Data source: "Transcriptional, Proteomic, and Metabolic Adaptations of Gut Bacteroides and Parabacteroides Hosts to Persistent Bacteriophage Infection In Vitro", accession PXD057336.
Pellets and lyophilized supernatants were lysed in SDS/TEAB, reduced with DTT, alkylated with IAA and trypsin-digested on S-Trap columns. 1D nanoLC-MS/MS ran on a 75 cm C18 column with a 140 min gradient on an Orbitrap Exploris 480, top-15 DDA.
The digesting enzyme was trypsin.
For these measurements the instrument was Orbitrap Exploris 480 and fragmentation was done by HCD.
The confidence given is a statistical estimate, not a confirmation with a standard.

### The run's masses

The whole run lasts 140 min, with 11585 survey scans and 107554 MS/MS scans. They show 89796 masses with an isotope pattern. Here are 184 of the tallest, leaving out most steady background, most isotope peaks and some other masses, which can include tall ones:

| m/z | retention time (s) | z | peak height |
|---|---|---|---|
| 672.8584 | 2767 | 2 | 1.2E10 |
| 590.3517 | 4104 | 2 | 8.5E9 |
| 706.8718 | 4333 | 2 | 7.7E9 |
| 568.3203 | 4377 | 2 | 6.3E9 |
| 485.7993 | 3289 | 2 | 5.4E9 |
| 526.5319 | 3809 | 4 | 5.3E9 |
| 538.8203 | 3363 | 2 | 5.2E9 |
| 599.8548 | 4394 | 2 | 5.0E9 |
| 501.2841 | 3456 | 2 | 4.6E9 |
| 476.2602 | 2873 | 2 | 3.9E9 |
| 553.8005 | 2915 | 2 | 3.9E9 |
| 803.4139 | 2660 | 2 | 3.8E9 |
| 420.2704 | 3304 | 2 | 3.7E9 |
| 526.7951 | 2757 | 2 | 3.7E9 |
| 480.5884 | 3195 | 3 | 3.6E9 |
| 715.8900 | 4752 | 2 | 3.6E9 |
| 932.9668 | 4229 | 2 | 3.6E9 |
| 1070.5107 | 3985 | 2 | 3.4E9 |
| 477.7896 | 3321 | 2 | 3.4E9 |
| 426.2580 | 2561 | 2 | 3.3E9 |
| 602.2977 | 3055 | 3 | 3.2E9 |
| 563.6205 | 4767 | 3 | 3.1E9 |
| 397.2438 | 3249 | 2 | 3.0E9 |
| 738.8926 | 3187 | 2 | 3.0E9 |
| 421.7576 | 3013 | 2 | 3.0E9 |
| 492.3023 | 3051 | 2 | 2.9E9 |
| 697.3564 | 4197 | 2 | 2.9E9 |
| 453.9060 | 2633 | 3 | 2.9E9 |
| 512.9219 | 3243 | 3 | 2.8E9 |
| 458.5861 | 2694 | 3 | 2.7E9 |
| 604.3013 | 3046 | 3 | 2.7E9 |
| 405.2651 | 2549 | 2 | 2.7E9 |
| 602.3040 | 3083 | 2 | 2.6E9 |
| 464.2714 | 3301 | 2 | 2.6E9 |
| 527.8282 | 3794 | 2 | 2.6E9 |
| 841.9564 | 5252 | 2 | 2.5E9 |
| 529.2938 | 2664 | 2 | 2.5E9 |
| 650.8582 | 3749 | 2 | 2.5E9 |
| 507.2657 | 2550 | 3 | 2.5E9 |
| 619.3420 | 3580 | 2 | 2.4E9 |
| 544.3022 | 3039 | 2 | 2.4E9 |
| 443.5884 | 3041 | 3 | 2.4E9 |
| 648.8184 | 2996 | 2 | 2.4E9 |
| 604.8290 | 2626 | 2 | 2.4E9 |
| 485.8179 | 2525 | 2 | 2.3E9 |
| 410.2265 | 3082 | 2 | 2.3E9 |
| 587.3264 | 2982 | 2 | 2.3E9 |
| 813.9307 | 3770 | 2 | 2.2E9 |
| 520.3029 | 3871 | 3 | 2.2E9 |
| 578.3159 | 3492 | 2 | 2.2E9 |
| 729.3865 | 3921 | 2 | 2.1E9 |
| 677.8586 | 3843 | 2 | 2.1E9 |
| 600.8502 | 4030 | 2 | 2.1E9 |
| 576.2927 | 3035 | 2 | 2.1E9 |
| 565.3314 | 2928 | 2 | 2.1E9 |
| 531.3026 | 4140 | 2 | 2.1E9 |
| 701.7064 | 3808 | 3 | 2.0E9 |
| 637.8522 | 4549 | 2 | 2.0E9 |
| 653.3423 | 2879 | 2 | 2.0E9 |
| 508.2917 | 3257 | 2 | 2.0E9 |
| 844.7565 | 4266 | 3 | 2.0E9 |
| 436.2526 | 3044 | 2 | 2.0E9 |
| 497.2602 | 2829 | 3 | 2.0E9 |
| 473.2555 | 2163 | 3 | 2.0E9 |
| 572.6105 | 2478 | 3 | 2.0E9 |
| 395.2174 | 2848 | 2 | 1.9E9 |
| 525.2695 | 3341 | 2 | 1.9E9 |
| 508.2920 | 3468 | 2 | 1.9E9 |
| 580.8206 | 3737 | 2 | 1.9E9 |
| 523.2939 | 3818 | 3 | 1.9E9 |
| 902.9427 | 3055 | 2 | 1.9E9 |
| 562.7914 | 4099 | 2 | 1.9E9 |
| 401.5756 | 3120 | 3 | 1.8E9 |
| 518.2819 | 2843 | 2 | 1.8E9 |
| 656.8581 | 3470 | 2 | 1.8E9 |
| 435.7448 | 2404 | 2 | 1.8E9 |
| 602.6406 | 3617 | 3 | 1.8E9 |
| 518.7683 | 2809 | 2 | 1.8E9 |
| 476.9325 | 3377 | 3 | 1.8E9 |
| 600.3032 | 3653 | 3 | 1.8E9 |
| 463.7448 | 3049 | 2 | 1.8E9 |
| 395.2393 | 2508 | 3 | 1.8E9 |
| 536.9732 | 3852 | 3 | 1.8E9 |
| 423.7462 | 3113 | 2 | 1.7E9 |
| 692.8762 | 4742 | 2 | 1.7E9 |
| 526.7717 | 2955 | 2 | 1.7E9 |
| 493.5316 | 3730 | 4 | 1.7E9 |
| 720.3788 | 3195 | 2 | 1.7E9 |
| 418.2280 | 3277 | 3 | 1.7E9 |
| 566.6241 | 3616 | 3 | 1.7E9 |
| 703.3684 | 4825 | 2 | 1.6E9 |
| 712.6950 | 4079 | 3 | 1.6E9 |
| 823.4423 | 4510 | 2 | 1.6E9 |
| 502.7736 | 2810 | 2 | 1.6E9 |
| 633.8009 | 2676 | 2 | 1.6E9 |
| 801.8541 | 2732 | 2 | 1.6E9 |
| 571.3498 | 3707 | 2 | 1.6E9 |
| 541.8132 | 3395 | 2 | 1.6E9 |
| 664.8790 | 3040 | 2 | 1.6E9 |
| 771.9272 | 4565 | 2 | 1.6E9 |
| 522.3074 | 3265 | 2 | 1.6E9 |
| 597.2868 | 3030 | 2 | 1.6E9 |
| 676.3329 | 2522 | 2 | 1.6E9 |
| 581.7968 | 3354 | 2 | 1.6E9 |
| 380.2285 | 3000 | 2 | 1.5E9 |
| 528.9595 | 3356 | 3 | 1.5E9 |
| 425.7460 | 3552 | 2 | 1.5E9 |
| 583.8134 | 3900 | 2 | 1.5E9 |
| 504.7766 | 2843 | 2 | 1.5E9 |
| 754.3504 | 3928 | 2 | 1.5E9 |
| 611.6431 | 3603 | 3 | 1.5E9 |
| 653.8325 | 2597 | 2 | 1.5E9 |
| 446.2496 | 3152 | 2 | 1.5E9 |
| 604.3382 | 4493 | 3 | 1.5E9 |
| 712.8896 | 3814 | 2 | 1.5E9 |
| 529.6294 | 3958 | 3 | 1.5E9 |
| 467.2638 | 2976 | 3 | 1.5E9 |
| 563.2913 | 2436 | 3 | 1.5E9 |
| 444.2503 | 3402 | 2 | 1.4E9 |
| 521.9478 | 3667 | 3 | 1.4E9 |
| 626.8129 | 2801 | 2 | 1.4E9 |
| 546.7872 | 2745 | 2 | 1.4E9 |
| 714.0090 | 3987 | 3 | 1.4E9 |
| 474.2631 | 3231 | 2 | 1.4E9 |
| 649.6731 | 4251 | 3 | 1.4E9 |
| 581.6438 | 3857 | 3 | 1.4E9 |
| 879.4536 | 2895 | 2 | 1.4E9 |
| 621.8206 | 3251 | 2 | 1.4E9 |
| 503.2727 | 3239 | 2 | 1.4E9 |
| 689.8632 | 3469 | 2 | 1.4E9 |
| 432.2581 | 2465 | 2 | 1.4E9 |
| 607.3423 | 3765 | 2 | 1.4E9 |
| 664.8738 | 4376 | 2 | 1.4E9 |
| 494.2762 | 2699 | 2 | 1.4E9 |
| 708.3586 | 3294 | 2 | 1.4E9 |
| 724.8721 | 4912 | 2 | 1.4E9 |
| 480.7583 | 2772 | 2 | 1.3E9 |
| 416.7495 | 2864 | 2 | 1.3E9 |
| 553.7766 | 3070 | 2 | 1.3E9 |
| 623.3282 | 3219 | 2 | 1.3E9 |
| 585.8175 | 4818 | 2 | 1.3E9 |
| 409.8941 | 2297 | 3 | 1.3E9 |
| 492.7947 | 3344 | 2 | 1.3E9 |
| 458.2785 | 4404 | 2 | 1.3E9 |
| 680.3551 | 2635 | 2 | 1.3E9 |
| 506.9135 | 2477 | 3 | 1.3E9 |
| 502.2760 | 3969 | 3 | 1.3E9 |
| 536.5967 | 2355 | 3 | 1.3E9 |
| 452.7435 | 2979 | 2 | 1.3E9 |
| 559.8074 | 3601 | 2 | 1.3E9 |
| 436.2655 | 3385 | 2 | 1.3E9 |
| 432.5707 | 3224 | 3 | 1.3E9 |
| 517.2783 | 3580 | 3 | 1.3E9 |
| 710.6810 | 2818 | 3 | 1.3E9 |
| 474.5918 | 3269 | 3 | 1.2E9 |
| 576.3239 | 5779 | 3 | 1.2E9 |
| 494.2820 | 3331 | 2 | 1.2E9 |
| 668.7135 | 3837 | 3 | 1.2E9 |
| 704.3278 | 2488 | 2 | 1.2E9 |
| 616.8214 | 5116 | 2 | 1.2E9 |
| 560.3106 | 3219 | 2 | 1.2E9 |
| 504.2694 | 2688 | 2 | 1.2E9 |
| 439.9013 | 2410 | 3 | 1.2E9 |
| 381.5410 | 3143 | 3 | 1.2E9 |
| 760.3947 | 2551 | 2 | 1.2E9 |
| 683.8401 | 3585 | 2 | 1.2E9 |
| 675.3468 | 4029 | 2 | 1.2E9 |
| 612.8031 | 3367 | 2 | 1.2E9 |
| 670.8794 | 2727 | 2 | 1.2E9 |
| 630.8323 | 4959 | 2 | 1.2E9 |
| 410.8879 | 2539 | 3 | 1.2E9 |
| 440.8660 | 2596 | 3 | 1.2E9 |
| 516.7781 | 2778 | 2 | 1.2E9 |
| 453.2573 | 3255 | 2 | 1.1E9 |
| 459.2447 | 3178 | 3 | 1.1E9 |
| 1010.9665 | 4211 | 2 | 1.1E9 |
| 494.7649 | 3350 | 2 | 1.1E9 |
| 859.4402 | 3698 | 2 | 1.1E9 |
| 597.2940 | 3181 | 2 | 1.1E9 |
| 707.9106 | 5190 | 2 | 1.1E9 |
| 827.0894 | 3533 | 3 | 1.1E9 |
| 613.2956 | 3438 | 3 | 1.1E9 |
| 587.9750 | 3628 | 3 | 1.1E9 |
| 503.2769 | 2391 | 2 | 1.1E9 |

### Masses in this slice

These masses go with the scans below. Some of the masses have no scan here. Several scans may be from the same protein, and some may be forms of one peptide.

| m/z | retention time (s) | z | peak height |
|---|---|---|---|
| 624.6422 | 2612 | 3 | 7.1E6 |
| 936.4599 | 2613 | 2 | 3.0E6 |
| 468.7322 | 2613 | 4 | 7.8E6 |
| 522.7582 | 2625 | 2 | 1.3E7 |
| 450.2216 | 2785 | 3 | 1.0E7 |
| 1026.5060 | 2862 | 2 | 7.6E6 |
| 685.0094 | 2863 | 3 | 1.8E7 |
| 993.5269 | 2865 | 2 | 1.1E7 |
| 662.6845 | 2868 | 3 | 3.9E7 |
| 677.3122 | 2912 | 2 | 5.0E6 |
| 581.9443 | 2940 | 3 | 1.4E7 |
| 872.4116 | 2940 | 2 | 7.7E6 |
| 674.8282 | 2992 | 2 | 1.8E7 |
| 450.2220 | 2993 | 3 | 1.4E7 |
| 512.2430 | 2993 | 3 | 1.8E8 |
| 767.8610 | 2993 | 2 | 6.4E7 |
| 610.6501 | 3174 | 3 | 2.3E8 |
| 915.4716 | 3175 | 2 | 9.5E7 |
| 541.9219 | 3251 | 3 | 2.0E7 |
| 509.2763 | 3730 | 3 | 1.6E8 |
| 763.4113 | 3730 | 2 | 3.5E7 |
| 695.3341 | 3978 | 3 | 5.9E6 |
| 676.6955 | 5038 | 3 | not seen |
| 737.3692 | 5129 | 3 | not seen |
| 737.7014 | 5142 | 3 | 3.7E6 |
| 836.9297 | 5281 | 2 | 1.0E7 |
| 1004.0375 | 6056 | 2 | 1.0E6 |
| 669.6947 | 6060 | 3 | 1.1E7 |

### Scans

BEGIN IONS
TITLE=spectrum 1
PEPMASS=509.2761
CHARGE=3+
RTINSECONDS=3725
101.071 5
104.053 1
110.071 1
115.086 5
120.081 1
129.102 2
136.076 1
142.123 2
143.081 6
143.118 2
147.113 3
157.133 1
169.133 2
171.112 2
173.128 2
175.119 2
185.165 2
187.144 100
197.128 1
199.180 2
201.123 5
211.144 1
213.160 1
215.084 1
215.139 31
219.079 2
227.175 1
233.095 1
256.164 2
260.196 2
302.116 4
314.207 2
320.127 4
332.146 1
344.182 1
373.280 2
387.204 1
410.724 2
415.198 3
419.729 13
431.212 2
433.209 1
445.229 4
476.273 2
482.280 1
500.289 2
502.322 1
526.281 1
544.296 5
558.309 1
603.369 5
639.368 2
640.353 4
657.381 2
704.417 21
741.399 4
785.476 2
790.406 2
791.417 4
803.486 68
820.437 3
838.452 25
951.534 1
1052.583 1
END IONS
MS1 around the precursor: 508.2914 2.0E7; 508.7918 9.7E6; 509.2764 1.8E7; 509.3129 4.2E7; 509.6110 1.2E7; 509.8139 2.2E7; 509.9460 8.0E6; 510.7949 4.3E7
Peak annotations: 104.053 [Imm-M] | 110.071 [Imm-H] | 115.086 [a2] | 143.081 [b2] | 175.119 [y1] | 256.164 [b3] | 410.724 [y8-H2O++] | 419.729 [y8++] | 476.273 [y9++] | 482.280 [y4] | 640.353 [y6] | 741.399 [y7] | 820.437 [y8-H2O] | 838.452 [y8] | 951.534 [y9] | 1052.583 [y10]
Candidate peptides:
- AALSMTIPTGTGIHR (prob. 99%)
Protein: Meso-diaminopimelate D-dehydrogenase (ddh, A0A6N2QX57, Bacteroides intestinalis)
Likely interfering peptide: TIVTTELIK, charge 2, m/z 509.31; its peaks: 147.113 [y1] | 215.139 [b2] | 260.196 [y2] | 314.207 [b3] | 373.280 [y3] | 502.322 [y4] | 603.369 [y5] | 704.417 [y6] | 803.486 [y7]

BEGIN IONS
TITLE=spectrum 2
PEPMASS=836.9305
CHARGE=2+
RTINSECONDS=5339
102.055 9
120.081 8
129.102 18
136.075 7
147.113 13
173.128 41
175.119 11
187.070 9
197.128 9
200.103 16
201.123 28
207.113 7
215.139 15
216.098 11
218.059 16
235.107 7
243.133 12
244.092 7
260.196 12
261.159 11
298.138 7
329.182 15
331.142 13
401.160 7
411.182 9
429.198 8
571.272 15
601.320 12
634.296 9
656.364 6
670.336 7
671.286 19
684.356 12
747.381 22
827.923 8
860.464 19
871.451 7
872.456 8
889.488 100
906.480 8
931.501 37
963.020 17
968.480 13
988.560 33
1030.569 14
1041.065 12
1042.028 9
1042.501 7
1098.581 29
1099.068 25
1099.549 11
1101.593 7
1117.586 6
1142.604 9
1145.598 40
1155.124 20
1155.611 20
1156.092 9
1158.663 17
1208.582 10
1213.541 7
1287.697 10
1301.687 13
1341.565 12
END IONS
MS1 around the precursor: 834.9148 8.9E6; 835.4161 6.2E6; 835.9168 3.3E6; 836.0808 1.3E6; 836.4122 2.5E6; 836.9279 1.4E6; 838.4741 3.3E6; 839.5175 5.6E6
Peak annotations: 102.055 [a1] | 175.119 [y1] | 215.139 [a2] | 243.133 [b2] | 411.182 [b4-H2O] | 429.198 [b4] | 634.296 [y5] | 747.381 [y6] | 827.923 [precursor-H2O++] | 860.464 [y7] | 931.501 [y8] | 1030.569 [y9] | 1145.598 [y10] | 1301.687 [y12]
Candidate peptides:
- ELEGVDVAILC[Carbamidomethyl]TPTR (prob. 99%)
Protein: Meso-diaminopimelate D-dehydrogenase (ddh, A0A6N2QX57, Bacteroides intestinalis)

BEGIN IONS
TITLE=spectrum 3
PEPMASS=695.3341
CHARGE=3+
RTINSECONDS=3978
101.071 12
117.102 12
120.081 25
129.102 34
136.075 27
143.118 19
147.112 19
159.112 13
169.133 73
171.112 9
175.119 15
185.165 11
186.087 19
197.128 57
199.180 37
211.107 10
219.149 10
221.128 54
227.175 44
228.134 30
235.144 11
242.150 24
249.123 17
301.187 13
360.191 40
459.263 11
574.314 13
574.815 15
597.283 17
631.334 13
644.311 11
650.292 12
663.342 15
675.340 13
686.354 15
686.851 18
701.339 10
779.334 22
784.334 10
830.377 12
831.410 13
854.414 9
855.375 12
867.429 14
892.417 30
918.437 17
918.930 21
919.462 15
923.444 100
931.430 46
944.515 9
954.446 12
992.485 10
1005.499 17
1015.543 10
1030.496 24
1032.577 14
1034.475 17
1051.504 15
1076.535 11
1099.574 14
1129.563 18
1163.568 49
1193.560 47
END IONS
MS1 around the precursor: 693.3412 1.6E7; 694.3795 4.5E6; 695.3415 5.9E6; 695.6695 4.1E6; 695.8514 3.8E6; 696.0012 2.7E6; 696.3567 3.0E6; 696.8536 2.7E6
Peak annotations: 120.081 [Imm-F] | 129.102 [y1-H2O] | 136.075 [Imm-Y] | 143.118 [a2] | 147.112 [y1] | 159.112 [y3++] | 171.112 [b2] | 644.311 [y13++] | 784.334 [b15++]
Candidate peptides:
- GITYTNFGPGMSM[Oxidation]GHTVAVK (prob. 65%)
- GITYTNFGPGM[Oxidation]SMGHTVAVK (prob. 20%)
Protein: Meso-diaminopimelate D-dehydrogenase (ddh, A0A6N2QX57, Bacteroides intestinalis)

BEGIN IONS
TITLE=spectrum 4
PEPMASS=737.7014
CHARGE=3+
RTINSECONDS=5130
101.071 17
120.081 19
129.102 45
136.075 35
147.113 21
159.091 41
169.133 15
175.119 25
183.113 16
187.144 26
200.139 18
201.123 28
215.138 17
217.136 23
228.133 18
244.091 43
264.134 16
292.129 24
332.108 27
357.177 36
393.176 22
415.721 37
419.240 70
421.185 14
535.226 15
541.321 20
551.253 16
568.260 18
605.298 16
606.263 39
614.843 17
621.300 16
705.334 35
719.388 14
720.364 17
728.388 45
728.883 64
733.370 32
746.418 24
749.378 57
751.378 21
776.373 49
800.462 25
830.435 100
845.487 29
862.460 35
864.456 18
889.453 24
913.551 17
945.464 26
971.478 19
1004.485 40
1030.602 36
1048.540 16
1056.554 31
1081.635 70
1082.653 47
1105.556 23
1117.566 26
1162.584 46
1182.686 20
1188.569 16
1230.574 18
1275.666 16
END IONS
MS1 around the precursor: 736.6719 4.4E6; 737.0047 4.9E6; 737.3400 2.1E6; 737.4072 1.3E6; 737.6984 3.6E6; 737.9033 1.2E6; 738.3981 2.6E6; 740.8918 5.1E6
Peak annotations: 159.091 [Imm-W] | 175.119 [y1] | 415.721 [y8++] | 551.253 [b5] | 621.300 [y12-H2O++] | 751.378 [b7] | 830.435 [y8] | 864.456 [b8] | 945.464 [y9] | 1188.569 [y11]
Candidate peptides:
- EHNAVSIISAGWDPGSDSIVR isolated at M+1 (prob. 90%)
Protein: Meso-diaminopimelate D-dehydrogenase (ddh, A0A6N2QX57, Bacteroides intestinalis)

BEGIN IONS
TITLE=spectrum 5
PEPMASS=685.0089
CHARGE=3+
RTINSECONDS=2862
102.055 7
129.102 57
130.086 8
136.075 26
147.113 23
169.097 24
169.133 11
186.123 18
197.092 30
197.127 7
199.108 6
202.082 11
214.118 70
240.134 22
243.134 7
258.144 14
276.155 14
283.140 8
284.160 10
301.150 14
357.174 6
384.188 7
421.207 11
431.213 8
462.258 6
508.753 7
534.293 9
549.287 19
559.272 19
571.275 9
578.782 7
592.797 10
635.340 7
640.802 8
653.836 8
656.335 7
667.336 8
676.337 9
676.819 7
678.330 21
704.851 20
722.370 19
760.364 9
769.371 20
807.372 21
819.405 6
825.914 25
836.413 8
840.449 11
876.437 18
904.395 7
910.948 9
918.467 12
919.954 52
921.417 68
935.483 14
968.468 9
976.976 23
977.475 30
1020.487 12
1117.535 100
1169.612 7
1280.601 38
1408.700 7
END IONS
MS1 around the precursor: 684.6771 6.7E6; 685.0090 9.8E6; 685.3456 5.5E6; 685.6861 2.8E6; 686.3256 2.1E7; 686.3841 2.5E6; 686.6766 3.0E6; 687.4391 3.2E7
Peak annotations: 102.055 [Imm-E] | 129.102 [y1-H2O] | 130.086 [y1-NH3] | 136.075 [Imm-Y] | 147.113 [y1] | 169.133 [int(PV-CO)] | 186.123 [a2] | 197.092 [b2-NH3] | 197.127 [int(PV)] | 202.082 [int(NS)] | 214.118 [b2] | 243.134 [int(LE)] | 258.144 [y2-H2O] | 276.155 [y2] | 283.140 [b3-H2O] | 301.150 [b3] | 384.188 [b4-H2O] | 421.207 [int(EKY)] | 431.213 [int(STLE)] | 462.258 [y4] | 534.293 [int(LEKY)] | 549.287 [y5] | 559.272 [y10++] | 640.802 [y11++] | 678.330 [y6] | 704.851 [y12++] | 760.364 [y13-H2O++] | 769.371 [y13++] | 807.372 [y7] | 825.914 [y14++] | 876.437 [y15++] | 904.395 [y8-NH3] | 910.948 [y16-H2O++] | 919.954 [y16++] | 921.417 [y8] | 935.483 [b8] | 968.468 [y17-NH3++] | 976.976 [y17++] | 977.475 [y17++ isotope] | 1020.487 [y9] | 1117.535 [y10] | 1280.601 [y11] | 1408.700 [y12]
Candidate peptides:
- VNSTLEKYPVNEESSVEK isolated at M+1 (prob. 99%)
Protein: HTH domain-containing protein (GA574_10665, A0A7J5P3B4, Bacteroides xylanisolvens)

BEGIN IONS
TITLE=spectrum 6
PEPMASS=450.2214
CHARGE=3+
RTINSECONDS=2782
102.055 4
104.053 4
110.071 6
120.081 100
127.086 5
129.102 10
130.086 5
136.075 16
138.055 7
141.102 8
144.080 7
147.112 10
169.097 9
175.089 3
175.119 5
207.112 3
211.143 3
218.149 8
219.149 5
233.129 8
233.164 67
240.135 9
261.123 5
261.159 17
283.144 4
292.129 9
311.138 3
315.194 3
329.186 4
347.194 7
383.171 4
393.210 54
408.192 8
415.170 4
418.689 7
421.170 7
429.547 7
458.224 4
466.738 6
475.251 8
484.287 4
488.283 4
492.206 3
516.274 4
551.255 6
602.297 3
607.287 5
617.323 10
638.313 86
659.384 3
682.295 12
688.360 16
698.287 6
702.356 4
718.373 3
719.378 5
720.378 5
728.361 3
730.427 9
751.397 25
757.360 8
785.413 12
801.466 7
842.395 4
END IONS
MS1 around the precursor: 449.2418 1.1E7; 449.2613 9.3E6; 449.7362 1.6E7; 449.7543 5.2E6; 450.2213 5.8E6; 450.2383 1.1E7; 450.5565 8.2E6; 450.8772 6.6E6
Peak annotations: 102.055 [Imm-E] | 110.071 [Imm-H] | 120.081 [Imm-F] | 129.102 [y1-H2O] | 130.086 [y1-NH3] | 136.075 [Imm-Y] | 147.112 [y1] | 233.129 [a2] | 261.123 [b2] | 408.192 [b3] | 484.287 [y4] | 728.361 [y6] | 842.395 [y7]
Candidate peptides:
- PYFVNDETHVK (prob. 70%)
- none of these (prob. 30%)
Protein: Meso-diaminopimelate D-dehydrogenase (ddh, A0A6N2QX57, Bacteroides intestinalis), if the peptide is right

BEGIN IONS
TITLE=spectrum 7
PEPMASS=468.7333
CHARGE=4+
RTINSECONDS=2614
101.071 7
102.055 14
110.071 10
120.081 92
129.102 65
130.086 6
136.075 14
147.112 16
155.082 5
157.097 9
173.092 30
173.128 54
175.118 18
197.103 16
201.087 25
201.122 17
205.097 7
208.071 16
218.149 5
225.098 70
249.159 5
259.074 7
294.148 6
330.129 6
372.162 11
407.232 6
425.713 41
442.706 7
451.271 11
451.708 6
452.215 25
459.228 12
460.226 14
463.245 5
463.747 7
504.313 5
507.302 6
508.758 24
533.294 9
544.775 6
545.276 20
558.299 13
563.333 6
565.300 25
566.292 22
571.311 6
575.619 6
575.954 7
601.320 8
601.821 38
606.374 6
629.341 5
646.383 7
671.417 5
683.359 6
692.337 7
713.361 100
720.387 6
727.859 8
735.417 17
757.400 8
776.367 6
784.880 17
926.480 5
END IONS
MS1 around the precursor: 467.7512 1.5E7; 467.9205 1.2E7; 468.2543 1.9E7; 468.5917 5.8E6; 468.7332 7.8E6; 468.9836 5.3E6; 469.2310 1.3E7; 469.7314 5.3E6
Peak annotations: 101.071 [Imm-Q] | 102.055 [Imm-E] | 120.081 [Imm-F] | 129.102 [y1-H2O] | 130.086 [y1-NH3] | 147.112 [y1] | 205.097 [b2] | 504.313 [y4] | 575.619 [y16+++] | 575.954 [y16+++ isotope] | 692.337 [y12++] | 720.387 [y6] | 727.859 [y13++] | 776.367 [y14-NH3++] | 784.880 [y14++]
Candidate peptides:
- FGVNADKFGDTSETQKK (prob. 99%)
Protein: HTH domain-containing protein (GA574_10665, A0A7J5P3B4, Bacteroides xylanisolvens)

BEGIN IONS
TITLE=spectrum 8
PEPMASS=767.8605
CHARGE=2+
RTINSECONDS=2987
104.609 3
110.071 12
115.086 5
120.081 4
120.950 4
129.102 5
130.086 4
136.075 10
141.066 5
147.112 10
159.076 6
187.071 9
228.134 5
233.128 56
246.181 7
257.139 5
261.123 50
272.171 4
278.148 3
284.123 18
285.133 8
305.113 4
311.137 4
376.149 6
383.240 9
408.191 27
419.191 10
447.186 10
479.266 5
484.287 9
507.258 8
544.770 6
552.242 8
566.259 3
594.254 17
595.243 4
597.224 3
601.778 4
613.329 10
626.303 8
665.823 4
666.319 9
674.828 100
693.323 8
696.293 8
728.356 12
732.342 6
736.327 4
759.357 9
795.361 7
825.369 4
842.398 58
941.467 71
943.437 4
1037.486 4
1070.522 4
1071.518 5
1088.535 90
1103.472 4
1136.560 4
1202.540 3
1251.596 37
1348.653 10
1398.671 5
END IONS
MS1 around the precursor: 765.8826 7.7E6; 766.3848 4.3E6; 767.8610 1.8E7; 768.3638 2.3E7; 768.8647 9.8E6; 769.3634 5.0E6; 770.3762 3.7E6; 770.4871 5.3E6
Peak annotations: 110.071 [Imm-H] | 120.081 [Imm-F] | 129.102 [y1-H2O] | 130.086 [y1-NH3] | 136.075 [Imm-Y] | 147.112 [y1] | 159.076 [a2] | 187.071 [b2] | 233.128 [int(PY-CO)] | 246.181 [y2] | 261.123 [int(PY)] | 284.123 [b3] | 311.137 [int(YF)] | 376.149 [int(DPY)] | 383.240 [y3] | 408.191 [int(PYF)] | 419.191 [a4] | 447.186 [b4] | 484.287 [y4] | 507.258 [int(PYFV)] | 544.770 [y9++] | 566.259 [a5] | 594.254 [b5] | 613.329 [y5] | 626.303 [y10++] | 665.823 [y11-H2O++] | 666.319 [y11-NH3++] | 674.828 [y11++] | 693.323 [b6] | 728.356 [y6] | 732.342 [y12++] | 736.327 [int(PYFVND)] | 825.369 [y7-NH3] | 842.398 [y7] | 941.467 [y8] | 1070.522 [y9-H2O] | 1071.518 [y9-NH3] | 1088.535 [y9] | 1251.596 [y10] | 1348.653 [y11]
Candidate peptides:
- ADPYFVNDETHVK (prob. 99%)
Protein: Meso-diaminopimelate D-dehydrogenase (ddh, A0A6N2QX57, Bacteroides intestinalis)

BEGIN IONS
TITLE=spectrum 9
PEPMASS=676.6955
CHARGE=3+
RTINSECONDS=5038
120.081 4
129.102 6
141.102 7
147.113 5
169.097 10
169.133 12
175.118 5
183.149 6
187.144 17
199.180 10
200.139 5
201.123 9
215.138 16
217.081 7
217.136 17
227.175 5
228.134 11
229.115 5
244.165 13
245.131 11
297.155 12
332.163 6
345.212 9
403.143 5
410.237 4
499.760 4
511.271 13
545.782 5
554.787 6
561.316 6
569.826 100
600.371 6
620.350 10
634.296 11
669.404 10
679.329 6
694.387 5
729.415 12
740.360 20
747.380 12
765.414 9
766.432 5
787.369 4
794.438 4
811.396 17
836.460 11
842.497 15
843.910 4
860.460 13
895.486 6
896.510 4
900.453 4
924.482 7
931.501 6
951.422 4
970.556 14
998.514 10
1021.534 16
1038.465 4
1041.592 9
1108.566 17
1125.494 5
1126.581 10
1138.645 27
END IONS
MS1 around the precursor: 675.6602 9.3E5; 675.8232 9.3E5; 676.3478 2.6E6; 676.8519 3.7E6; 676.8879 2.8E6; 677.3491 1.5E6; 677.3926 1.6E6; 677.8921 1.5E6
Relative to scan 2, this peptide measures about 355.22 Da heavier. Recurring here: that scan's y1, y5, y6, y7 and y8.
Peak annotations: 175.118 [y1] | 200.139 [a2] | 228.134 [b2] | 499.760 [b9++] | 634.296 [y5] | 747.380 [y6] | 860.460 [y7] | 931.501 [y8] | 998.514 [b9]
Candidate peptides:
- NIKELEGVDVAILC[Carbamidomethyl]TPTR (prob. 90%)
Protein: Meso-diaminopimelate D-dehydrogenase (ddh, A0A6N2QX57, Bacteroides intestinalis)
Likely interfering peptide: ITPAQLEAAITPK, charge 2, m/z 676.89; its peaks: 147.113 [y1] | 215.138 [b2] | 244.165 [y2] | 345.212 [y3] | 600.371 [y6] | 729.415 [y7] | 842.497 [y8] | 895.486 [b9] | 970.556 [y9] | 1041.592 [y10] | 1138.645 [y11]

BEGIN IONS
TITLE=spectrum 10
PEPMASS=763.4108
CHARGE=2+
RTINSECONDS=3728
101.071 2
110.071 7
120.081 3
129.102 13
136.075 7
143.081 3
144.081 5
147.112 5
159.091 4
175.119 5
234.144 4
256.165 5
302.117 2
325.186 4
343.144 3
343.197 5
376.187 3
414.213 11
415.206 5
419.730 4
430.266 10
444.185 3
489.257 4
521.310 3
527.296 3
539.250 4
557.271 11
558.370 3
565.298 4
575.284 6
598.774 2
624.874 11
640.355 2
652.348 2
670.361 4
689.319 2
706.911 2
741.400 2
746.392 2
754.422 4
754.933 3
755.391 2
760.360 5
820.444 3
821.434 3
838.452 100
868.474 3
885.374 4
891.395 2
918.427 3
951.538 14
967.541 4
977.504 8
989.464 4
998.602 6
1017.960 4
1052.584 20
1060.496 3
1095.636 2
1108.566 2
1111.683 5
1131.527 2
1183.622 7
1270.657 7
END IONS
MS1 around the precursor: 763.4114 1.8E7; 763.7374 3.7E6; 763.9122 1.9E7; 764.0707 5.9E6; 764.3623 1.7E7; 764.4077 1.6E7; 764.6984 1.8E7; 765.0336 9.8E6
Same neutral mass as scan 1, in a different charge state and at about the same time. The peaks in common include scan 1's b3, y1, y6, y7, y8, y8++, y9 and y10.
Peak annotations: 110.071 [Imm-H] | 143.081 [b2] | 175.119 [y1] | 256.165 [b3] | 325.186 [b4-H2O] | 343.197 [b4] | 419.730 [y8++] | 557.271 [b6-H2O] | 575.284 [b6] | 640.355 [y6] | 670.361 [b7-H2O] | 741.400 [y7] | 820.444 [y8-H2O] | 838.452 [y8] | 951.538 [y9] | 1052.584 [y10] | 1183.622 [y11] | 1270.657 [y12]
Candidate peptides:
- AALSMTIPTGTGIHR (prob. 99%)
Protein: Meso-diaminopimelate D-dehydrogenase (ddh, A0A6N2QX57, Bacteroides intestinalis)

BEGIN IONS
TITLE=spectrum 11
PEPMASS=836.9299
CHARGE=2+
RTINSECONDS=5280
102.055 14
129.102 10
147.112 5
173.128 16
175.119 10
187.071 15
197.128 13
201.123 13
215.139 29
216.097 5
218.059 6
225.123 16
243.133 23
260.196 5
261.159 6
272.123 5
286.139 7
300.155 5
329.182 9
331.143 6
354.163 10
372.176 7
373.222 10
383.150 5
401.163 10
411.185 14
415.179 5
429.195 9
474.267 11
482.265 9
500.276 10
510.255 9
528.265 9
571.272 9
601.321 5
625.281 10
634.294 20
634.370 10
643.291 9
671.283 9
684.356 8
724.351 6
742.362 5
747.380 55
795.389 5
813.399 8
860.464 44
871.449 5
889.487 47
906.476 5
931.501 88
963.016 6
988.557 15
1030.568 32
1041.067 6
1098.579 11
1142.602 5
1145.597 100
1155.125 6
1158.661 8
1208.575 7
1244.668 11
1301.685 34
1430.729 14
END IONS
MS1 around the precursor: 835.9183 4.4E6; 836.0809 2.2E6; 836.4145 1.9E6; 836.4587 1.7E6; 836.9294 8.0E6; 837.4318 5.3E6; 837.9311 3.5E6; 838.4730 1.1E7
Same precursor as scan 2. Recurring here: scan 2's y1, y5, y6, y7, y8, y9, y10 and y12.
Peak annotations: 102.055 [a1] | 175.119 [y1] | 187.071 [int(EG)] | 215.139 [a2] | 225.123 [b2-H2O] | 243.133 [b2] | 272.123 [int(GVD)] | 286.139 [int(EGV)] | 300.155 [int(LEG)] | 354.163 [b3-H2O] | 372.176 [b3] | 373.222 [y3] | 401.163 [int(EGVD)] | 411.185 [b4-H2O] | 429.195 [b4] | 474.267 [y4] | 510.255 [b5-H2O] | 528.265 [b5] | 625.281 [b6-H2O] | 634.294 [y5] | 643.291 [b6] | 724.351 [b7-H2O] | 742.362 [b7] | 747.380 [y6] | 795.389 [b8-H2O] | 813.399 [b8] | 860.464 [y7] | 931.501 [y8] | 1030.568 [y9] | 1145.597 [y10] | 1244.668 [y11] | 1301.685 [y12] | 1430.729 [y13]
Candidate peptides:
- ELEGVDVAILC[Carbamidomethyl]TPTR (prob. 99%)
Protein: Meso-diaminopimelate D-dehydrogenase (ddh, A0A6N2QX57, Bacteroides intestinalis)

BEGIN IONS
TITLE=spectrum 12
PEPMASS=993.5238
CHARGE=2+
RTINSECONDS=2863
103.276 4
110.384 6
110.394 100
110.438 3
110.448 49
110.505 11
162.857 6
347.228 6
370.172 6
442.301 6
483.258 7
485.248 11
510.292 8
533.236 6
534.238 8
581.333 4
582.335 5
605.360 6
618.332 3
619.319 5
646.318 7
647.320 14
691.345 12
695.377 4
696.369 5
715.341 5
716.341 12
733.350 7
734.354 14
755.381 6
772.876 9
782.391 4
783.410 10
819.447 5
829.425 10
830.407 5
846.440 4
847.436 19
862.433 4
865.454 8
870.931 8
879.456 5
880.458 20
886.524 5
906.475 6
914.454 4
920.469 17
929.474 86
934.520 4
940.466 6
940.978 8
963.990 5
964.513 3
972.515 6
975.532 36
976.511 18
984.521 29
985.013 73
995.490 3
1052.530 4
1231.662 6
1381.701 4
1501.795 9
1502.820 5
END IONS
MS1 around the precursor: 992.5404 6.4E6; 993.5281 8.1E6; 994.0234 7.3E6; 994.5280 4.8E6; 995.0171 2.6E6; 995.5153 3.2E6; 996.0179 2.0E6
Peak annotations: 442.301 [y4] | 485.248 [b5] | 605.360 [y5] | 691.345 [b13++] | 755.381 [b7] | 772.876 [b14++] | 862.433 [b16-NH3++] | 870.931 [b16++] | 906.475 [y17-H2O++] | 920.469 [b17++] | 934.520 [y8] | 984.521 [precursor-H2O++] | 985.013 [precursor-NH3++] | 1052.530 [b10] | 1231.662 [y11] | 1381.701 [b13] | 1501.795 [y13]
Candidate peptides:
- RAGAENRPAELSEYPVVK (prob. 90%)
Protein: Meso-diaminopimelate D-dehydrogenase (ddh, A0A6N2QX57, Bacteroides intestinalis)

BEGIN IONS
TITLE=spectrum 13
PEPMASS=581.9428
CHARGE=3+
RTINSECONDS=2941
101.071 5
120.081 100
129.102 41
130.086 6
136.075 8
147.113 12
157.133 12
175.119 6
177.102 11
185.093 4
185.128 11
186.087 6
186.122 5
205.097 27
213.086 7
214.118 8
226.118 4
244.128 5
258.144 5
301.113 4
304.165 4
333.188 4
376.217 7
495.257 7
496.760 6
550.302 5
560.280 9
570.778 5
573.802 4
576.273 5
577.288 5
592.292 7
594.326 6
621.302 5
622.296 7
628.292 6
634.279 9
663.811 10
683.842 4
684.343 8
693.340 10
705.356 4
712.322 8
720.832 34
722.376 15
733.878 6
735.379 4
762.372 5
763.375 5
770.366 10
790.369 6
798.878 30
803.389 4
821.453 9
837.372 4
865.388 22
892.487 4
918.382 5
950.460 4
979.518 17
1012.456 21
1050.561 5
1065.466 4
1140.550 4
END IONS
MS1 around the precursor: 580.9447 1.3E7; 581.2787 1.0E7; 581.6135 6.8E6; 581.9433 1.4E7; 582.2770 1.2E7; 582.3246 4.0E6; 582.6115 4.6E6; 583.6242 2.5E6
Compared with scan 7, the neutral mass is about 128.10 Da lighter. Shared peaks include that scan's b2 and y1. Shifted by that mass, divided by the ion's charge: that scan's y4 to 376.217 (y3 here), y6 to 592.292 (y5 here), y12++ to 628.292 (y11++ here), y13++ to 663.811 (y12++ here), y14++ to 720.832 (y13++ here).
Peak annotations: 101.071 [Imm-Q] | 120.081 [Imm-F] | 129.102 [y1-H2O] | 130.086 [y1-NH3] | 147.113 [y1] | 177.102 [a2] | 186.087 [int(NA)] | 186.122 [int(VN-CO)] | 205.097 [b2] | 214.118 [int(VN)] | 244.128 [y4-H2O++] | 258.144 [y2-NH3] | 301.113 [int(NAD)] | 304.165 [b3] | 376.217 [y3] | 570.778 [y10++] | 576.273 [precursor-NH3+++] | 592.292 [y5] | 628.292 [y11++] | 663.811 [y12++] | 693.340 [y6] | 712.322 [y13-NH3++] | 720.832 [y13++] | 770.366 [y14++] | 798.878 [y15++] | 865.388 [y8] | 1012.456 [y9] | 1140.550 [y10]
Candidate peptides:
- FGVNADKFGDTSETQK (prob. 99%)
Protein: HTH domain-containing protein (GA574_10665, A0A7J5P3B4, Bacteroides xylanisolvens)

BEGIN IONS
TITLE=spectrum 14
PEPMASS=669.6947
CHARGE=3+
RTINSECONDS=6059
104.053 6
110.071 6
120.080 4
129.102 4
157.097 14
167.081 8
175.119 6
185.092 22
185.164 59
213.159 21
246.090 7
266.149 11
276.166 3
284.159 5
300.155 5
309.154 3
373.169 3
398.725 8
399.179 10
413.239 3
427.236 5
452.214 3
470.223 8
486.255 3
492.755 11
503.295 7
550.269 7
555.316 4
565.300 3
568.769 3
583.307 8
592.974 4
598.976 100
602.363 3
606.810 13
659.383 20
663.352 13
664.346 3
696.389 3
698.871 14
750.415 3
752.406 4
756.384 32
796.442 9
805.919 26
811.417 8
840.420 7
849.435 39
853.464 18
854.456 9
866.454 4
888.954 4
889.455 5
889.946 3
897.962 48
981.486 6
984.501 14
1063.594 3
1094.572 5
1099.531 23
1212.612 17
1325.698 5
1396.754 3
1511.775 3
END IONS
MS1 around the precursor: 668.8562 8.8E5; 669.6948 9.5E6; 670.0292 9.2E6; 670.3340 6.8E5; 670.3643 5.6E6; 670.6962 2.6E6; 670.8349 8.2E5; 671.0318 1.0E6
Peak annotations: 104.053 [Imm-M] | 110.071 [Imm-H] | 129.102 [int(GV-CO)] | 157.097 [int(GV)] | 167.081 [int(PS-H2O)] | 175.119 [y1] | 185.092 [int(PS)] | 185.164 [a2] | 213.159 [b2] | 266.149 [int(VPS-H2O)] | 276.166 [y2] | 284.159 [int(VPS)] | 300.155 [int(DAL)] | 373.169 [int(SVDA)] | 398.725 [y7++] | 413.239 [int(DALL)] | 427.236 [y8++] | 470.223 [int(PSVDA)] | 492.755 [y9++] | 503.295 [y4] | 550.269 [y10++] | 583.307 [int(PSVDAL)] | 598.976 [y17+++] | 602.363 [y5] | 606.810 [y11++] | 659.383 [y6] | 663.352 [y12++] | 698.871 [y13++] | 756.384 [y14++] | 796.442 [y7] | 805.919 [y15++] | 849.435 [y16++] | 853.464 [y8] | 866.454 [b17++] | 888.954 [y17-H2O++] | 889.455 [y17-NH3++] | 897.962 [y17++] | 984.501 [y9] | 1099.531 [y10] | 1212.612 [y11] | 1325.698 [y12] | 1511.775 [y14]
Candidate peptides:
- LVPSVDALLDMGHGVNLTR (prob. 99%)
Protein: Meso-diaminopimelate D-dehydrogenase (ddh, A0A6N2QX57, Bacteroides intestinalis)

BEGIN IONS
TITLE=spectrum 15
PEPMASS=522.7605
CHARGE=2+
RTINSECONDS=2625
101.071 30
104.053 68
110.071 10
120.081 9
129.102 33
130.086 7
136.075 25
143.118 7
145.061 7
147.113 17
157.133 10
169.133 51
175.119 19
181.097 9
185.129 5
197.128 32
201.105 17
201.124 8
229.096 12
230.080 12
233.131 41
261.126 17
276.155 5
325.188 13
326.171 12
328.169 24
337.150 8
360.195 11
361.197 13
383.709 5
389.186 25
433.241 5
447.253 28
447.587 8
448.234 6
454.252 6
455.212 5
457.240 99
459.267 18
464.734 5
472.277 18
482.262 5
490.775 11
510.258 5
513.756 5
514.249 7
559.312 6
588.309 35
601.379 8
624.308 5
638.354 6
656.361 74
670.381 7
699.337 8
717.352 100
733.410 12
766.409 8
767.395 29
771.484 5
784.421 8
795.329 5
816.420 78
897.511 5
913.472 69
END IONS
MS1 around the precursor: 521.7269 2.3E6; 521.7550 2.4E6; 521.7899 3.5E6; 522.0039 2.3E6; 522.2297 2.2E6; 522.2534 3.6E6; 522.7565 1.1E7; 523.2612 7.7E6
Peak annotations: 104.053 [Imm-M] | 169.133 [int(PV-CO)] | 175.119 [y1] | 197.128 [int(PV)] | 201.105 [a2] | 326.171 [int(PVE)] | 328.169 [b3] | 360.195 [y3] | 448.234 [y8-H2O++] | 455.212 [int(PVEE)] | 457.240 [y8++] | 459.267 [y4] | 513.756 [precursor-H2O++] | 514.249 [precursor-NH3++] | 588.309 [y5] | 699.337 [y6-H2O] | 717.352 [y6] | 816.420 [y7] | 913.472 [y8]
Candidate peptides:
- MPVEEVANR (prob. 99%)
Protein: HTH domain-containing protein (GA574_10665, A0A7J5P3B4, Bacteroides xylanisolvens)
Likely interfering peptide: M[Oxidation]LQPSPVEK, charge 2, m/z 522.77; its peaks: 147.113 [y1] | 261.126 [b2] | 276.155 [y2] | 389.186 [b3] | 472.277 [y4] | 559.312 [y5] | 656.361 [y6] | 784.421 [y7]

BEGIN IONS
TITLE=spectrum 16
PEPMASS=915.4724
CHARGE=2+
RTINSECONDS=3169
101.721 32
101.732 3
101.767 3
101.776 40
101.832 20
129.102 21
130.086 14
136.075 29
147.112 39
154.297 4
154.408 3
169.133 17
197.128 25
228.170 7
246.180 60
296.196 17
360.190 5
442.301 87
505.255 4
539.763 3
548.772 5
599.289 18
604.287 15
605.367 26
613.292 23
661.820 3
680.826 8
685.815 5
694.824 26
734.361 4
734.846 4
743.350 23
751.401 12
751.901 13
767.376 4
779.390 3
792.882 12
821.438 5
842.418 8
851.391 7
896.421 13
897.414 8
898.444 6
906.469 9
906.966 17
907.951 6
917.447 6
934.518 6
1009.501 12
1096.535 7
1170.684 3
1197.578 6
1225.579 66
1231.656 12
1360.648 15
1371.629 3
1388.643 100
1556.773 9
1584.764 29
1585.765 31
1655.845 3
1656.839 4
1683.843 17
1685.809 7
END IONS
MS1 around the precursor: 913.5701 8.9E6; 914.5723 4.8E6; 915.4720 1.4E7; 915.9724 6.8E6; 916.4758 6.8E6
Compared with scan 12, this peptide measures about 156.10 Da lighter. The peaks in common include scan 12's y4, y5, y8 and y11. Moved by the same mass, divided by the ion's charge: that scan's b7 to 599.289 (b6 here), b10 to 896.421 (b9 here), b13 to 1225.579 (b12 here), b13++ to 613.292 (b12++ here), b14++ to 694.824 (b13++ here).
Peak annotations: 129.102 [y1-H2O] | 130.086 [y1-NH3] | 136.075 [Imm-Y] | 147.112 [y1] | 169.133 [int(PV-CO)] | 197.128 [int(PV)] | 228.170 [y2-H2O] | 246.180 [y2] | 296.196 [int(PVV)] | 360.190 [int(YPV)] | 442.301 [y4] | 505.255 [b10++] | 539.763 [b11-H2O++] | 548.772 [b11++] | 599.289 [b6] | 604.287 [b12-H2O++] | 605.367 [y5] | 613.292 [b12++] | 685.815 [b13-H2O++] | 694.824 [b13++] | 743.350 [b14++] | 751.401 [y13++] | 751.901 [y13++ isotope] | 767.376 [b8] | 792.882 [b15++] | 821.438 [y7] | 842.418 [b16++] | 896.421 [b9] | 906.469 [precursor-H2O++] | 906.966 [precursor-NH3++] | 934.518 [y8] | 1009.501 [b10] | 1096.535 [b11] | 1197.578 [a12] | 1225.579 [b12] | 1231.656 [y11] | 1360.648 [a13] | 1388.643 [b13] | 1556.773 [a15] | 1584.764 [b15] | 1585.765 [b15 isotope] | 1683.843 [b16]
Candidate peptides:
- AGAENRPAELSEYPVVK (prob. 99%)
Protein: Meso-diaminopimelate D-dehydrogenase (ddh, A0A6N2QX57, Bacteroides intestinalis)

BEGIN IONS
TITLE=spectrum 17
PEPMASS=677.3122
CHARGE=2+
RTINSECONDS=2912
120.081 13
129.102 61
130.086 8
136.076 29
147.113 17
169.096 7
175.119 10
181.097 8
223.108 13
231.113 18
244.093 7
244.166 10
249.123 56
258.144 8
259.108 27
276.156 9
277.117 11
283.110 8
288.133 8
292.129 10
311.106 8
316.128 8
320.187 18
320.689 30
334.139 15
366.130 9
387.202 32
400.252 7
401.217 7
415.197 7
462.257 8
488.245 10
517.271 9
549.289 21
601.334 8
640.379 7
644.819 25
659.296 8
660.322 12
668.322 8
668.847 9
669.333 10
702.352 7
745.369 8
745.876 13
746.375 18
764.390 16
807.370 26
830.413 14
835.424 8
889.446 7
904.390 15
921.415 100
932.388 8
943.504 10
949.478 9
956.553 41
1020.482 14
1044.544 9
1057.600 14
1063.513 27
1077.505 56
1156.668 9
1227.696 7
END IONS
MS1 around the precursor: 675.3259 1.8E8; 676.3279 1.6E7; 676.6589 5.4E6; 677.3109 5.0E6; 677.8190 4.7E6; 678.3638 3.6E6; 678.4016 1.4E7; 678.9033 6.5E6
Peak annotations: 120.081 [Imm-F] | 129.102 [y1-H2O] | 130.086 [y1-NH3] | 147.113 [y1] | 244.093 [int(NE)] | 249.123 [a2] | 258.144 [y2-H2O] | 259.108 [b2-H2O] | 276.156 [y2] | 277.117 [b2] | 316.128 [b3-H2O] | 334.139 [b3] | 415.197 [b4-H2O] | 462.257 [y4] | 549.289 [y5] | 660.322 [y6-H2O] | 807.370 [y7] | 904.390 [y8-NH3] | 921.415 [y8] | 1020.482 [y9] | 1077.505 [y10]
Candidate peptides:
- EFGVNEESSVEK (prob. 99%)
Protein: HTH domain-containing protein (GA574_10665, A0A7J5P3B4, Bacteroides xylanisolvens)
Likely interfering peptide: YQNNAYLSPER, charge 2, m/z 677.82; its peaks: 175.119 [y1] | 292.129 [b2] | 401.217 [y3] | 488.245 [y4] | 764.390 [y6] | 835.424 [y7] | 949.478 [y8] | 1063.513 [y9]

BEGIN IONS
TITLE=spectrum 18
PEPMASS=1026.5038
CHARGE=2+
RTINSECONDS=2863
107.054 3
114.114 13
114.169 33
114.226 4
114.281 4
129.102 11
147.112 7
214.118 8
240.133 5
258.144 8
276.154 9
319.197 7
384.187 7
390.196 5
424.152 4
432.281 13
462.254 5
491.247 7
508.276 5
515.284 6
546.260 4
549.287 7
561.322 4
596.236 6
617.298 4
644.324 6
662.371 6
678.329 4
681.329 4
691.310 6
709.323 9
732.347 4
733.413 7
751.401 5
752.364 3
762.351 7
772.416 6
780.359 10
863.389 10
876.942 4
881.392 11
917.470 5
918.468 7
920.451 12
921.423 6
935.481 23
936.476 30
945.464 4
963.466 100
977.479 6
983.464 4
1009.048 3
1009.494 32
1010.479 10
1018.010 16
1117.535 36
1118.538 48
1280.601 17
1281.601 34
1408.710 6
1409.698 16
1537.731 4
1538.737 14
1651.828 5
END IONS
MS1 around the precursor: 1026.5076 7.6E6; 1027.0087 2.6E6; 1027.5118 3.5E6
Peak annotations: 129.102 [y1-H2O] | 147.112 [y1] | 214.118 [b2] | 258.144 [y2-H2O] | 276.154 [y2] | 384.187 [b4-H2O] | 462.254 [y4] | 515.284 [b5] | 549.287 [y5] | 644.324 [b6] | 678.329 [y6] | 752.364 [b13++] | 772.416 [b7] | 917.470 [b8-H2O] | 921.423 [y8] | 935.481 [b8] | 1117.535 [y10] | 1118.538 [y10 isotope] | 1280.601 [y11] | 1408.710 [y12] | 1537.731 [y13]
Candidate peptides:
- VNSTLEKYPVNEESSVEK (prob. 99%)
Protein: HTH domain-containing protein (GA574_10665, A0A7J5P3B4, Bacteroides xylanisolvens)

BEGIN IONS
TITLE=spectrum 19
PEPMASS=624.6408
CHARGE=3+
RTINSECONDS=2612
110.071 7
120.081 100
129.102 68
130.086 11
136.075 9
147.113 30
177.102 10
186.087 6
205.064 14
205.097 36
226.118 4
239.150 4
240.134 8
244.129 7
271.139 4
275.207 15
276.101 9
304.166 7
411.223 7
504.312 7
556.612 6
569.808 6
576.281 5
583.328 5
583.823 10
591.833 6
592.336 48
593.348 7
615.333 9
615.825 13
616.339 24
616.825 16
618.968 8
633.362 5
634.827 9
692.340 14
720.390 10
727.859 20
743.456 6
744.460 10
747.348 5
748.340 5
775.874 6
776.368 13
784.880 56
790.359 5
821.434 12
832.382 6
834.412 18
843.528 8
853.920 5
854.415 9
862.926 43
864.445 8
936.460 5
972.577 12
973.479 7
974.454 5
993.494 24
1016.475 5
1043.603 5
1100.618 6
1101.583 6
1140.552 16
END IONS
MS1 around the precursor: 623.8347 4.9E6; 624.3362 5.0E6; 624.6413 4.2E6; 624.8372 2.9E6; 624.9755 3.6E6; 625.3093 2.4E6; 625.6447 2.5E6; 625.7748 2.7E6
Same neutral mass as scan 7, in a different charge state and at about the same time. Shared peaks include scan 7's b2, y1, y4, y6, y12++, y13++ and y14++.
Peak annotations: 120.081 [Imm-F] | 129.102 [y1-H2O] | 130.086 [y1-NH3] | 147.113 [y1] | 177.102 [a2] | 186.087 [int(NA)] | 205.097 [b2] | 244.129 [int(DK)] | 271.139 [int(GVN)] | 275.207 [y2] | 304.166 [b3] | 411.223 [y7++] | 504.312 [y4] | 556.612 [y15+++] | 618.968 [precursor-NH3+++] | 633.362 [y5] | 634.827 [y11++] | 692.340 [y12++] | 720.390 [y6] | 727.859 [y13++] | 775.874 [y14-H2O++] | 776.368 [y14-NH3++] | 784.880 [y14++] | 790.359 [b15-H2O++] | 821.434 [y7] | 834.412 [y15++] | 853.920 [y16-H2O++] | 854.415 [y16-H2O++ isotope] | 862.926 [y16++] | 936.460 [b9] | 993.494 [y9] | 1140.552 [y10]
Candidate peptides:
- FGVNADKFGDTSETQKK (prob. 99%)
Protein: HTH domain-containing protein (GA574_10665, A0A7J5P3B4, Bacteroides xylanisolvens)

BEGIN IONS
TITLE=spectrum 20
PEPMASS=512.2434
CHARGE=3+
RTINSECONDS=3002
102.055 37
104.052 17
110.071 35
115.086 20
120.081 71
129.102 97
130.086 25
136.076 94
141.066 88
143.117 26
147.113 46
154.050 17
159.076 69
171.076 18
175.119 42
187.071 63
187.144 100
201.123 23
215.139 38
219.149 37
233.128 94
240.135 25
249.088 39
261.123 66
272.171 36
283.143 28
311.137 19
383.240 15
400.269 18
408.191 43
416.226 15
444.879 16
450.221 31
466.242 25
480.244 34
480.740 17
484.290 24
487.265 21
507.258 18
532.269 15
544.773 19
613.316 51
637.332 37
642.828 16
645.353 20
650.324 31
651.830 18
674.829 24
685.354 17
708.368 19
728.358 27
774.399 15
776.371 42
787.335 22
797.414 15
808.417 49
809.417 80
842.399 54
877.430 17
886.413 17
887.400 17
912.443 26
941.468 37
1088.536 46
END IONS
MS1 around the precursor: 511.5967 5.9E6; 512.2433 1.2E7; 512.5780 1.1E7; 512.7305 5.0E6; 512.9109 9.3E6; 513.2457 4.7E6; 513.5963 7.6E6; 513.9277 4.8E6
Same neutral mass as scan 8, in a different charge state and at about the same time. Recurring here: scan 8's y3, y4, y6, y7, y8, y9, y9++ and y11++.
Peak annotations: 102.055 [Imm-E] | 110.071 [Imm-H] | 120.081 [Imm-F] | 129.102 [y1-H2O] | 130.086 [y1-NH3] | 136.076 [Imm-Y] | 147.113 [y1] | 159.076 [a2] | 187.071 [b2] | 383.240 [y3] | 408.191 [int(PYF)] | 450.221 [y11+++] | 484.290 [y4] | 507.258 [int(PYFV)] | 544.773 [y9++] | 674.829 [y11++] | 728.358 [y6] | 842.399 [y7] | 941.468 [y8] | 1088.536 [y9]
Candidate peptides:
- ADPYFVNDETHVK (prob. 99%)
Protein: Meso-diaminopimelate D-dehydrogenase (ddh, A0A6N2QX57, Bacteroides intestinalis)
Likely interfering peptide: HFDGTTGAVYASPGR, charge 3, m/z 512.58; its peaks: 175.119 [y1] | 416.226 [y4] | 487.265 [y5] | 650.324 [y6] | 787.335 [b8]

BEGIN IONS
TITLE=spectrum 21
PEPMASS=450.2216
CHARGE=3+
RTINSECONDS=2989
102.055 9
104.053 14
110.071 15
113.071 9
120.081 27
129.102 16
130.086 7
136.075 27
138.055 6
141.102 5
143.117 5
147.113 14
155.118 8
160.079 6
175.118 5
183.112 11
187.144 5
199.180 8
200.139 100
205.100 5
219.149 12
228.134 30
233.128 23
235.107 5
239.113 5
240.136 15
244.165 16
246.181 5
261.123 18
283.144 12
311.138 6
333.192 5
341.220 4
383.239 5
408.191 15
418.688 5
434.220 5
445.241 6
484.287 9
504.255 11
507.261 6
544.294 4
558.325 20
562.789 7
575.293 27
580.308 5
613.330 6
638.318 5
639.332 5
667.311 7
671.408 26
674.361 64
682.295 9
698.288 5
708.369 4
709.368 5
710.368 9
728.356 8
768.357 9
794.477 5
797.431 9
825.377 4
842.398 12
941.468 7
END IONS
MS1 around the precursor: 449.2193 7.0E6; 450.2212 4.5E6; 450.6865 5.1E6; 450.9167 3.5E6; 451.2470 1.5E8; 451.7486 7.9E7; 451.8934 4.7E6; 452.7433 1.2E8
Against scan 8, the neutral mass is about 186.06 Da lighter. The two peak together, so the shorter may have broken off the longer in the ion source. Shared peaks include scan 8's y1, y2, y3, y4, y5, y6, y7 and y8. Moved by the same mass: that scan's b4 to 261.123 (b2 here), b5 to 408.191 (b3 here), b6 to 507.261 (b4 here).
Peak annotations: 102.055 [Imm-E] | 110.071 [Imm-H] | 120.081 [Imm-F] | 129.102 [y1-H2O] | 130.086 [y1-NH3] | 136.075 [Imm-Y] | 147.113 [y1] | 233.128 [a2] | 246.181 [y2] | 261.123 [b2] | 383.239 [y3] | 408.191 [b3] | 484.287 [y4] | 507.261 [b4] | 613.330 [y5] | 728.356 [y6] | 825.377 [y7-NH3] | 842.398 [y7] | 941.468 [y8]
Candidate peptides:
- PYFVNDETHVK (prob. 99%)
Protein: Meso-diaminopimelate D-dehydrogenase (ddh, A0A6N2QX57, Bacteroides intestinalis)

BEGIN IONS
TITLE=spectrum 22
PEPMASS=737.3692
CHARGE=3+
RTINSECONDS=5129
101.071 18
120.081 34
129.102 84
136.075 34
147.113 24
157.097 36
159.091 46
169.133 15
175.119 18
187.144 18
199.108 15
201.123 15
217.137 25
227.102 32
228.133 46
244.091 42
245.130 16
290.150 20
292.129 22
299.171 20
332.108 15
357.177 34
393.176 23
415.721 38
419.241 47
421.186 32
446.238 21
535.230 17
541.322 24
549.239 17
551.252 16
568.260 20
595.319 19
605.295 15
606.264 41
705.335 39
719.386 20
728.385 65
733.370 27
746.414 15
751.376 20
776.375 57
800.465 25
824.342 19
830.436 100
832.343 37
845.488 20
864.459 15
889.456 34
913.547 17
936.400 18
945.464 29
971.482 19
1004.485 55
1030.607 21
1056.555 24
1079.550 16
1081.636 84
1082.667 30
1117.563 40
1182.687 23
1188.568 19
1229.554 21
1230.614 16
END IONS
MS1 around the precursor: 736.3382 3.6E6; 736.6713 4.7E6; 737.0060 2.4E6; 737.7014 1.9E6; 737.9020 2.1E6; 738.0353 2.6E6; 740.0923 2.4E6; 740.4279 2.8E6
Peak annotations: 159.091 [Imm-W] | 175.119 [y1] | 415.721 [y8++] | 551.252 [b5] | 751.376 [b7] | 830.436 [y8] | 864.459 [b8] | 945.464 [y9] | 1079.550 [b11] | 1188.568 [y11]
Candidate peptides:
- EHNAVSIISAGWDPGSDSIVR (prob. 90%)
Protein: Meso-diaminopimelate D-dehydrogenase (ddh, A0A6N2QX57, Bacteroides intestinalis)
Likely interfering peptide: GVAAFVPEWNAENC[Carbamidomethyl]IQC[Carbamidomethyl]NK, charge 3, m/z 736.34; its peaks: 147.113 [y1] | 157.097 [b2] | 228.133 [b3] | 299.171 [b4] | 421.186 [y3] | 446.238 [b5] | 936.400 [y7]

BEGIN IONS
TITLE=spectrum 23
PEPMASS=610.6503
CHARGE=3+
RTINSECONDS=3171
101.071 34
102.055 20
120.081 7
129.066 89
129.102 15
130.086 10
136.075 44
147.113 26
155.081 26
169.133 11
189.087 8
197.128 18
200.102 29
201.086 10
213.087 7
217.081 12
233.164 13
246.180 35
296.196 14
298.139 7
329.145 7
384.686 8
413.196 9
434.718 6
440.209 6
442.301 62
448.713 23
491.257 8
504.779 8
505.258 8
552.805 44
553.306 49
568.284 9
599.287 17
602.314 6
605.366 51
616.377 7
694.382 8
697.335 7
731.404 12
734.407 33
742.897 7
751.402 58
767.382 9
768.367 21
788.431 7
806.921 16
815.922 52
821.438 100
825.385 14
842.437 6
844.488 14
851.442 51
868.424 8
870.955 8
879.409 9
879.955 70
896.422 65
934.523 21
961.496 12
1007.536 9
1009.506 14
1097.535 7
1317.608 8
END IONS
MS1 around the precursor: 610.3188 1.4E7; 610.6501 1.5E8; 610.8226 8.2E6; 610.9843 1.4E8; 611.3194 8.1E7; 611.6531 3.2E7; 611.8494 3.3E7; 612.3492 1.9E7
Same neutral mass as scan 16, at another charge and at about the same time. Recurring here: that scan's b10++, y1, y2, y4, y5, y7, y8 and y13++.
Peak annotations: 101.071 [a2] | 102.055 [Imm-E] | 129.066 [b2] | 129.102 [y1-H2O] | 130.086 [y1-NH3] | 136.075 [Imm-Y] | 147.113 [y1] | 169.133 [int(PV-CO)] | 189.087 [int(SE-CO)] | 197.128 [int(PV)] | 200.102 [b3] | 201.086 [int(AE)] | 217.081 [int(SE)] | 246.180 [y2] | 296.196 [int(PVV)] | 298.139 [int(PAE)] | 329.145 [b4] | 442.301 [y4] | 448.713 [b9++] | 505.258 [b10++] | 599.287 [b6] | 605.366 [y5] | 694.382 [y12++] | 734.407 [y6] | 751.402 [y13++] | 767.382 [b8] | 806.921 [y14-H2O++] | 815.922 [y14++] | 821.438 [y7] | 851.442 [y15++] | 868.424 [a9] | 870.955 [y16-H2O++] | 879.955 [y16++] | 896.422 [b9] | 934.523 [y8] | 1009.506 [b10]
Candidate peptides:
- AGAENRPAELSEYPVVK (prob. 99%)
Protein: Meso-diaminopimelate D-dehydrogenase (ddh, A0A6N2QX57, Bacteroides intestinalis)

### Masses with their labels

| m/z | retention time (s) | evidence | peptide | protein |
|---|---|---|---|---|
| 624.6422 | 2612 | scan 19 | FGVNADKFGDTSETQKK | HTH domain-containing protein (A0A7J5P3B4) |
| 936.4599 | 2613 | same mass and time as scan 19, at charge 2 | FGVNADKFGDTSETQKK | HTH domain-containing protein (A0A7J5P3B4) |
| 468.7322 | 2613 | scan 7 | FGVNADKFGDTSETQKK | HTH domain-containing protein (A0A7J5P3B4) |
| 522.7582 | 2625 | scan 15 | MPVEEVANR | HTH domain-containing protein (A0A7J5P3B4) |
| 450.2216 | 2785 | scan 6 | PYFVNDETHVK (uncertain) | ddh, if the peptide is right |
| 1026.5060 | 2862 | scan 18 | VNSTLEKYPVNEESSVEK | HTH domain-containing protein (A0A7J5P3B4) |
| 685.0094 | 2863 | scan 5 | VNSTLEKYPVNEESSVEK isolated at M+1 | HTH domain-containing protein (A0A7J5P3B4) |
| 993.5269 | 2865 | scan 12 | RAGAENRPAELSEYPVVK | ddh |
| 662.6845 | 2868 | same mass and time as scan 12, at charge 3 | RAGAENRPAELSEYPVVK | ddh |
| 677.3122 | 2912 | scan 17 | EFGVNEESSVEK | HTH domain-containing protein (A0A7J5P3B4) |
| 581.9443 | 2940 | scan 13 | FGVNADKFGDTSETQK | HTH domain-containing protein (A0A7J5P3B4) |
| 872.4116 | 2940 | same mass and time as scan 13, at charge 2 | FGVNADKFGDTSETQK | HTH domain-containing protein (A0A7J5P3B4) |
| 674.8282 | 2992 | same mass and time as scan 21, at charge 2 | PYFVNDETHVK | ddh |
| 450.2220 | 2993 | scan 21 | PYFVNDETHVK | ddh |
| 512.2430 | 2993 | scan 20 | ADPYFVNDETHVK | ddh |
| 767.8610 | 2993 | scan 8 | ADPYFVNDETHVK | ddh |
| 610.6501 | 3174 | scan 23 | AGAENRPAELSEYPVVK | ddh |
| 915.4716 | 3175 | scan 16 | AGAENRPAELSEYPVVK | ddh |
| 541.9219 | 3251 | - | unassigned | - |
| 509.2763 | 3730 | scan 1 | AALSMTIPTGTGIHR | ddh |
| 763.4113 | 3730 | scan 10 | AALSMTIPTGTGIHR | ddh |
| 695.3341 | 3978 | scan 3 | GITYTNFGPGMSM[Oxidation]GHTVAVK (site uncertain) | ddh |
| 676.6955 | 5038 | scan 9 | NIKELEGVDVAILC[Carbamidomethyl]TPTR | ddh |
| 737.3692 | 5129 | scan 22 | EHNAVSIISAGWDPGSDSIVR | ddh |
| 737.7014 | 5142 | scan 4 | EHNAVSIISAGWDPGSDSIVR isolated at M+1 | ddh |
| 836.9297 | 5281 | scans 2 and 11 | ELEGVDVAILC[Carbamidomethyl]TPTR | ddh |
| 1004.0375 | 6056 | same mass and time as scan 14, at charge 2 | LVPSVDALLDMGHGVNLTR | ddh |
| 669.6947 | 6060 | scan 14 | LVPSVDALLDMGHGVNLTR | ddh |

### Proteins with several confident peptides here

- Scans 1, 2, 3, 4, 8, 9, 10, 11, 12, 14, 16, 20, 21, 22 and 23: 10 peptides of Meso-diaminopimelate D-dehydrogenase (ddh, A0A6N2QX57, Bacteroides intestinalis). These scans cover residues 36-71, 110-130, 140-159, 166-180 and 202-233 of its 299 residues. Scan 6 may belong here too.
- Scans 5, 7, 13, 15, 17, 18 and 19: 5 peptides of HTH domain-containing protein (GA574_10665, A0A7J5P3B4, Bacteroides xylanisolvens). These scans cover residues 388-414 and 421-449 of its 513 residues.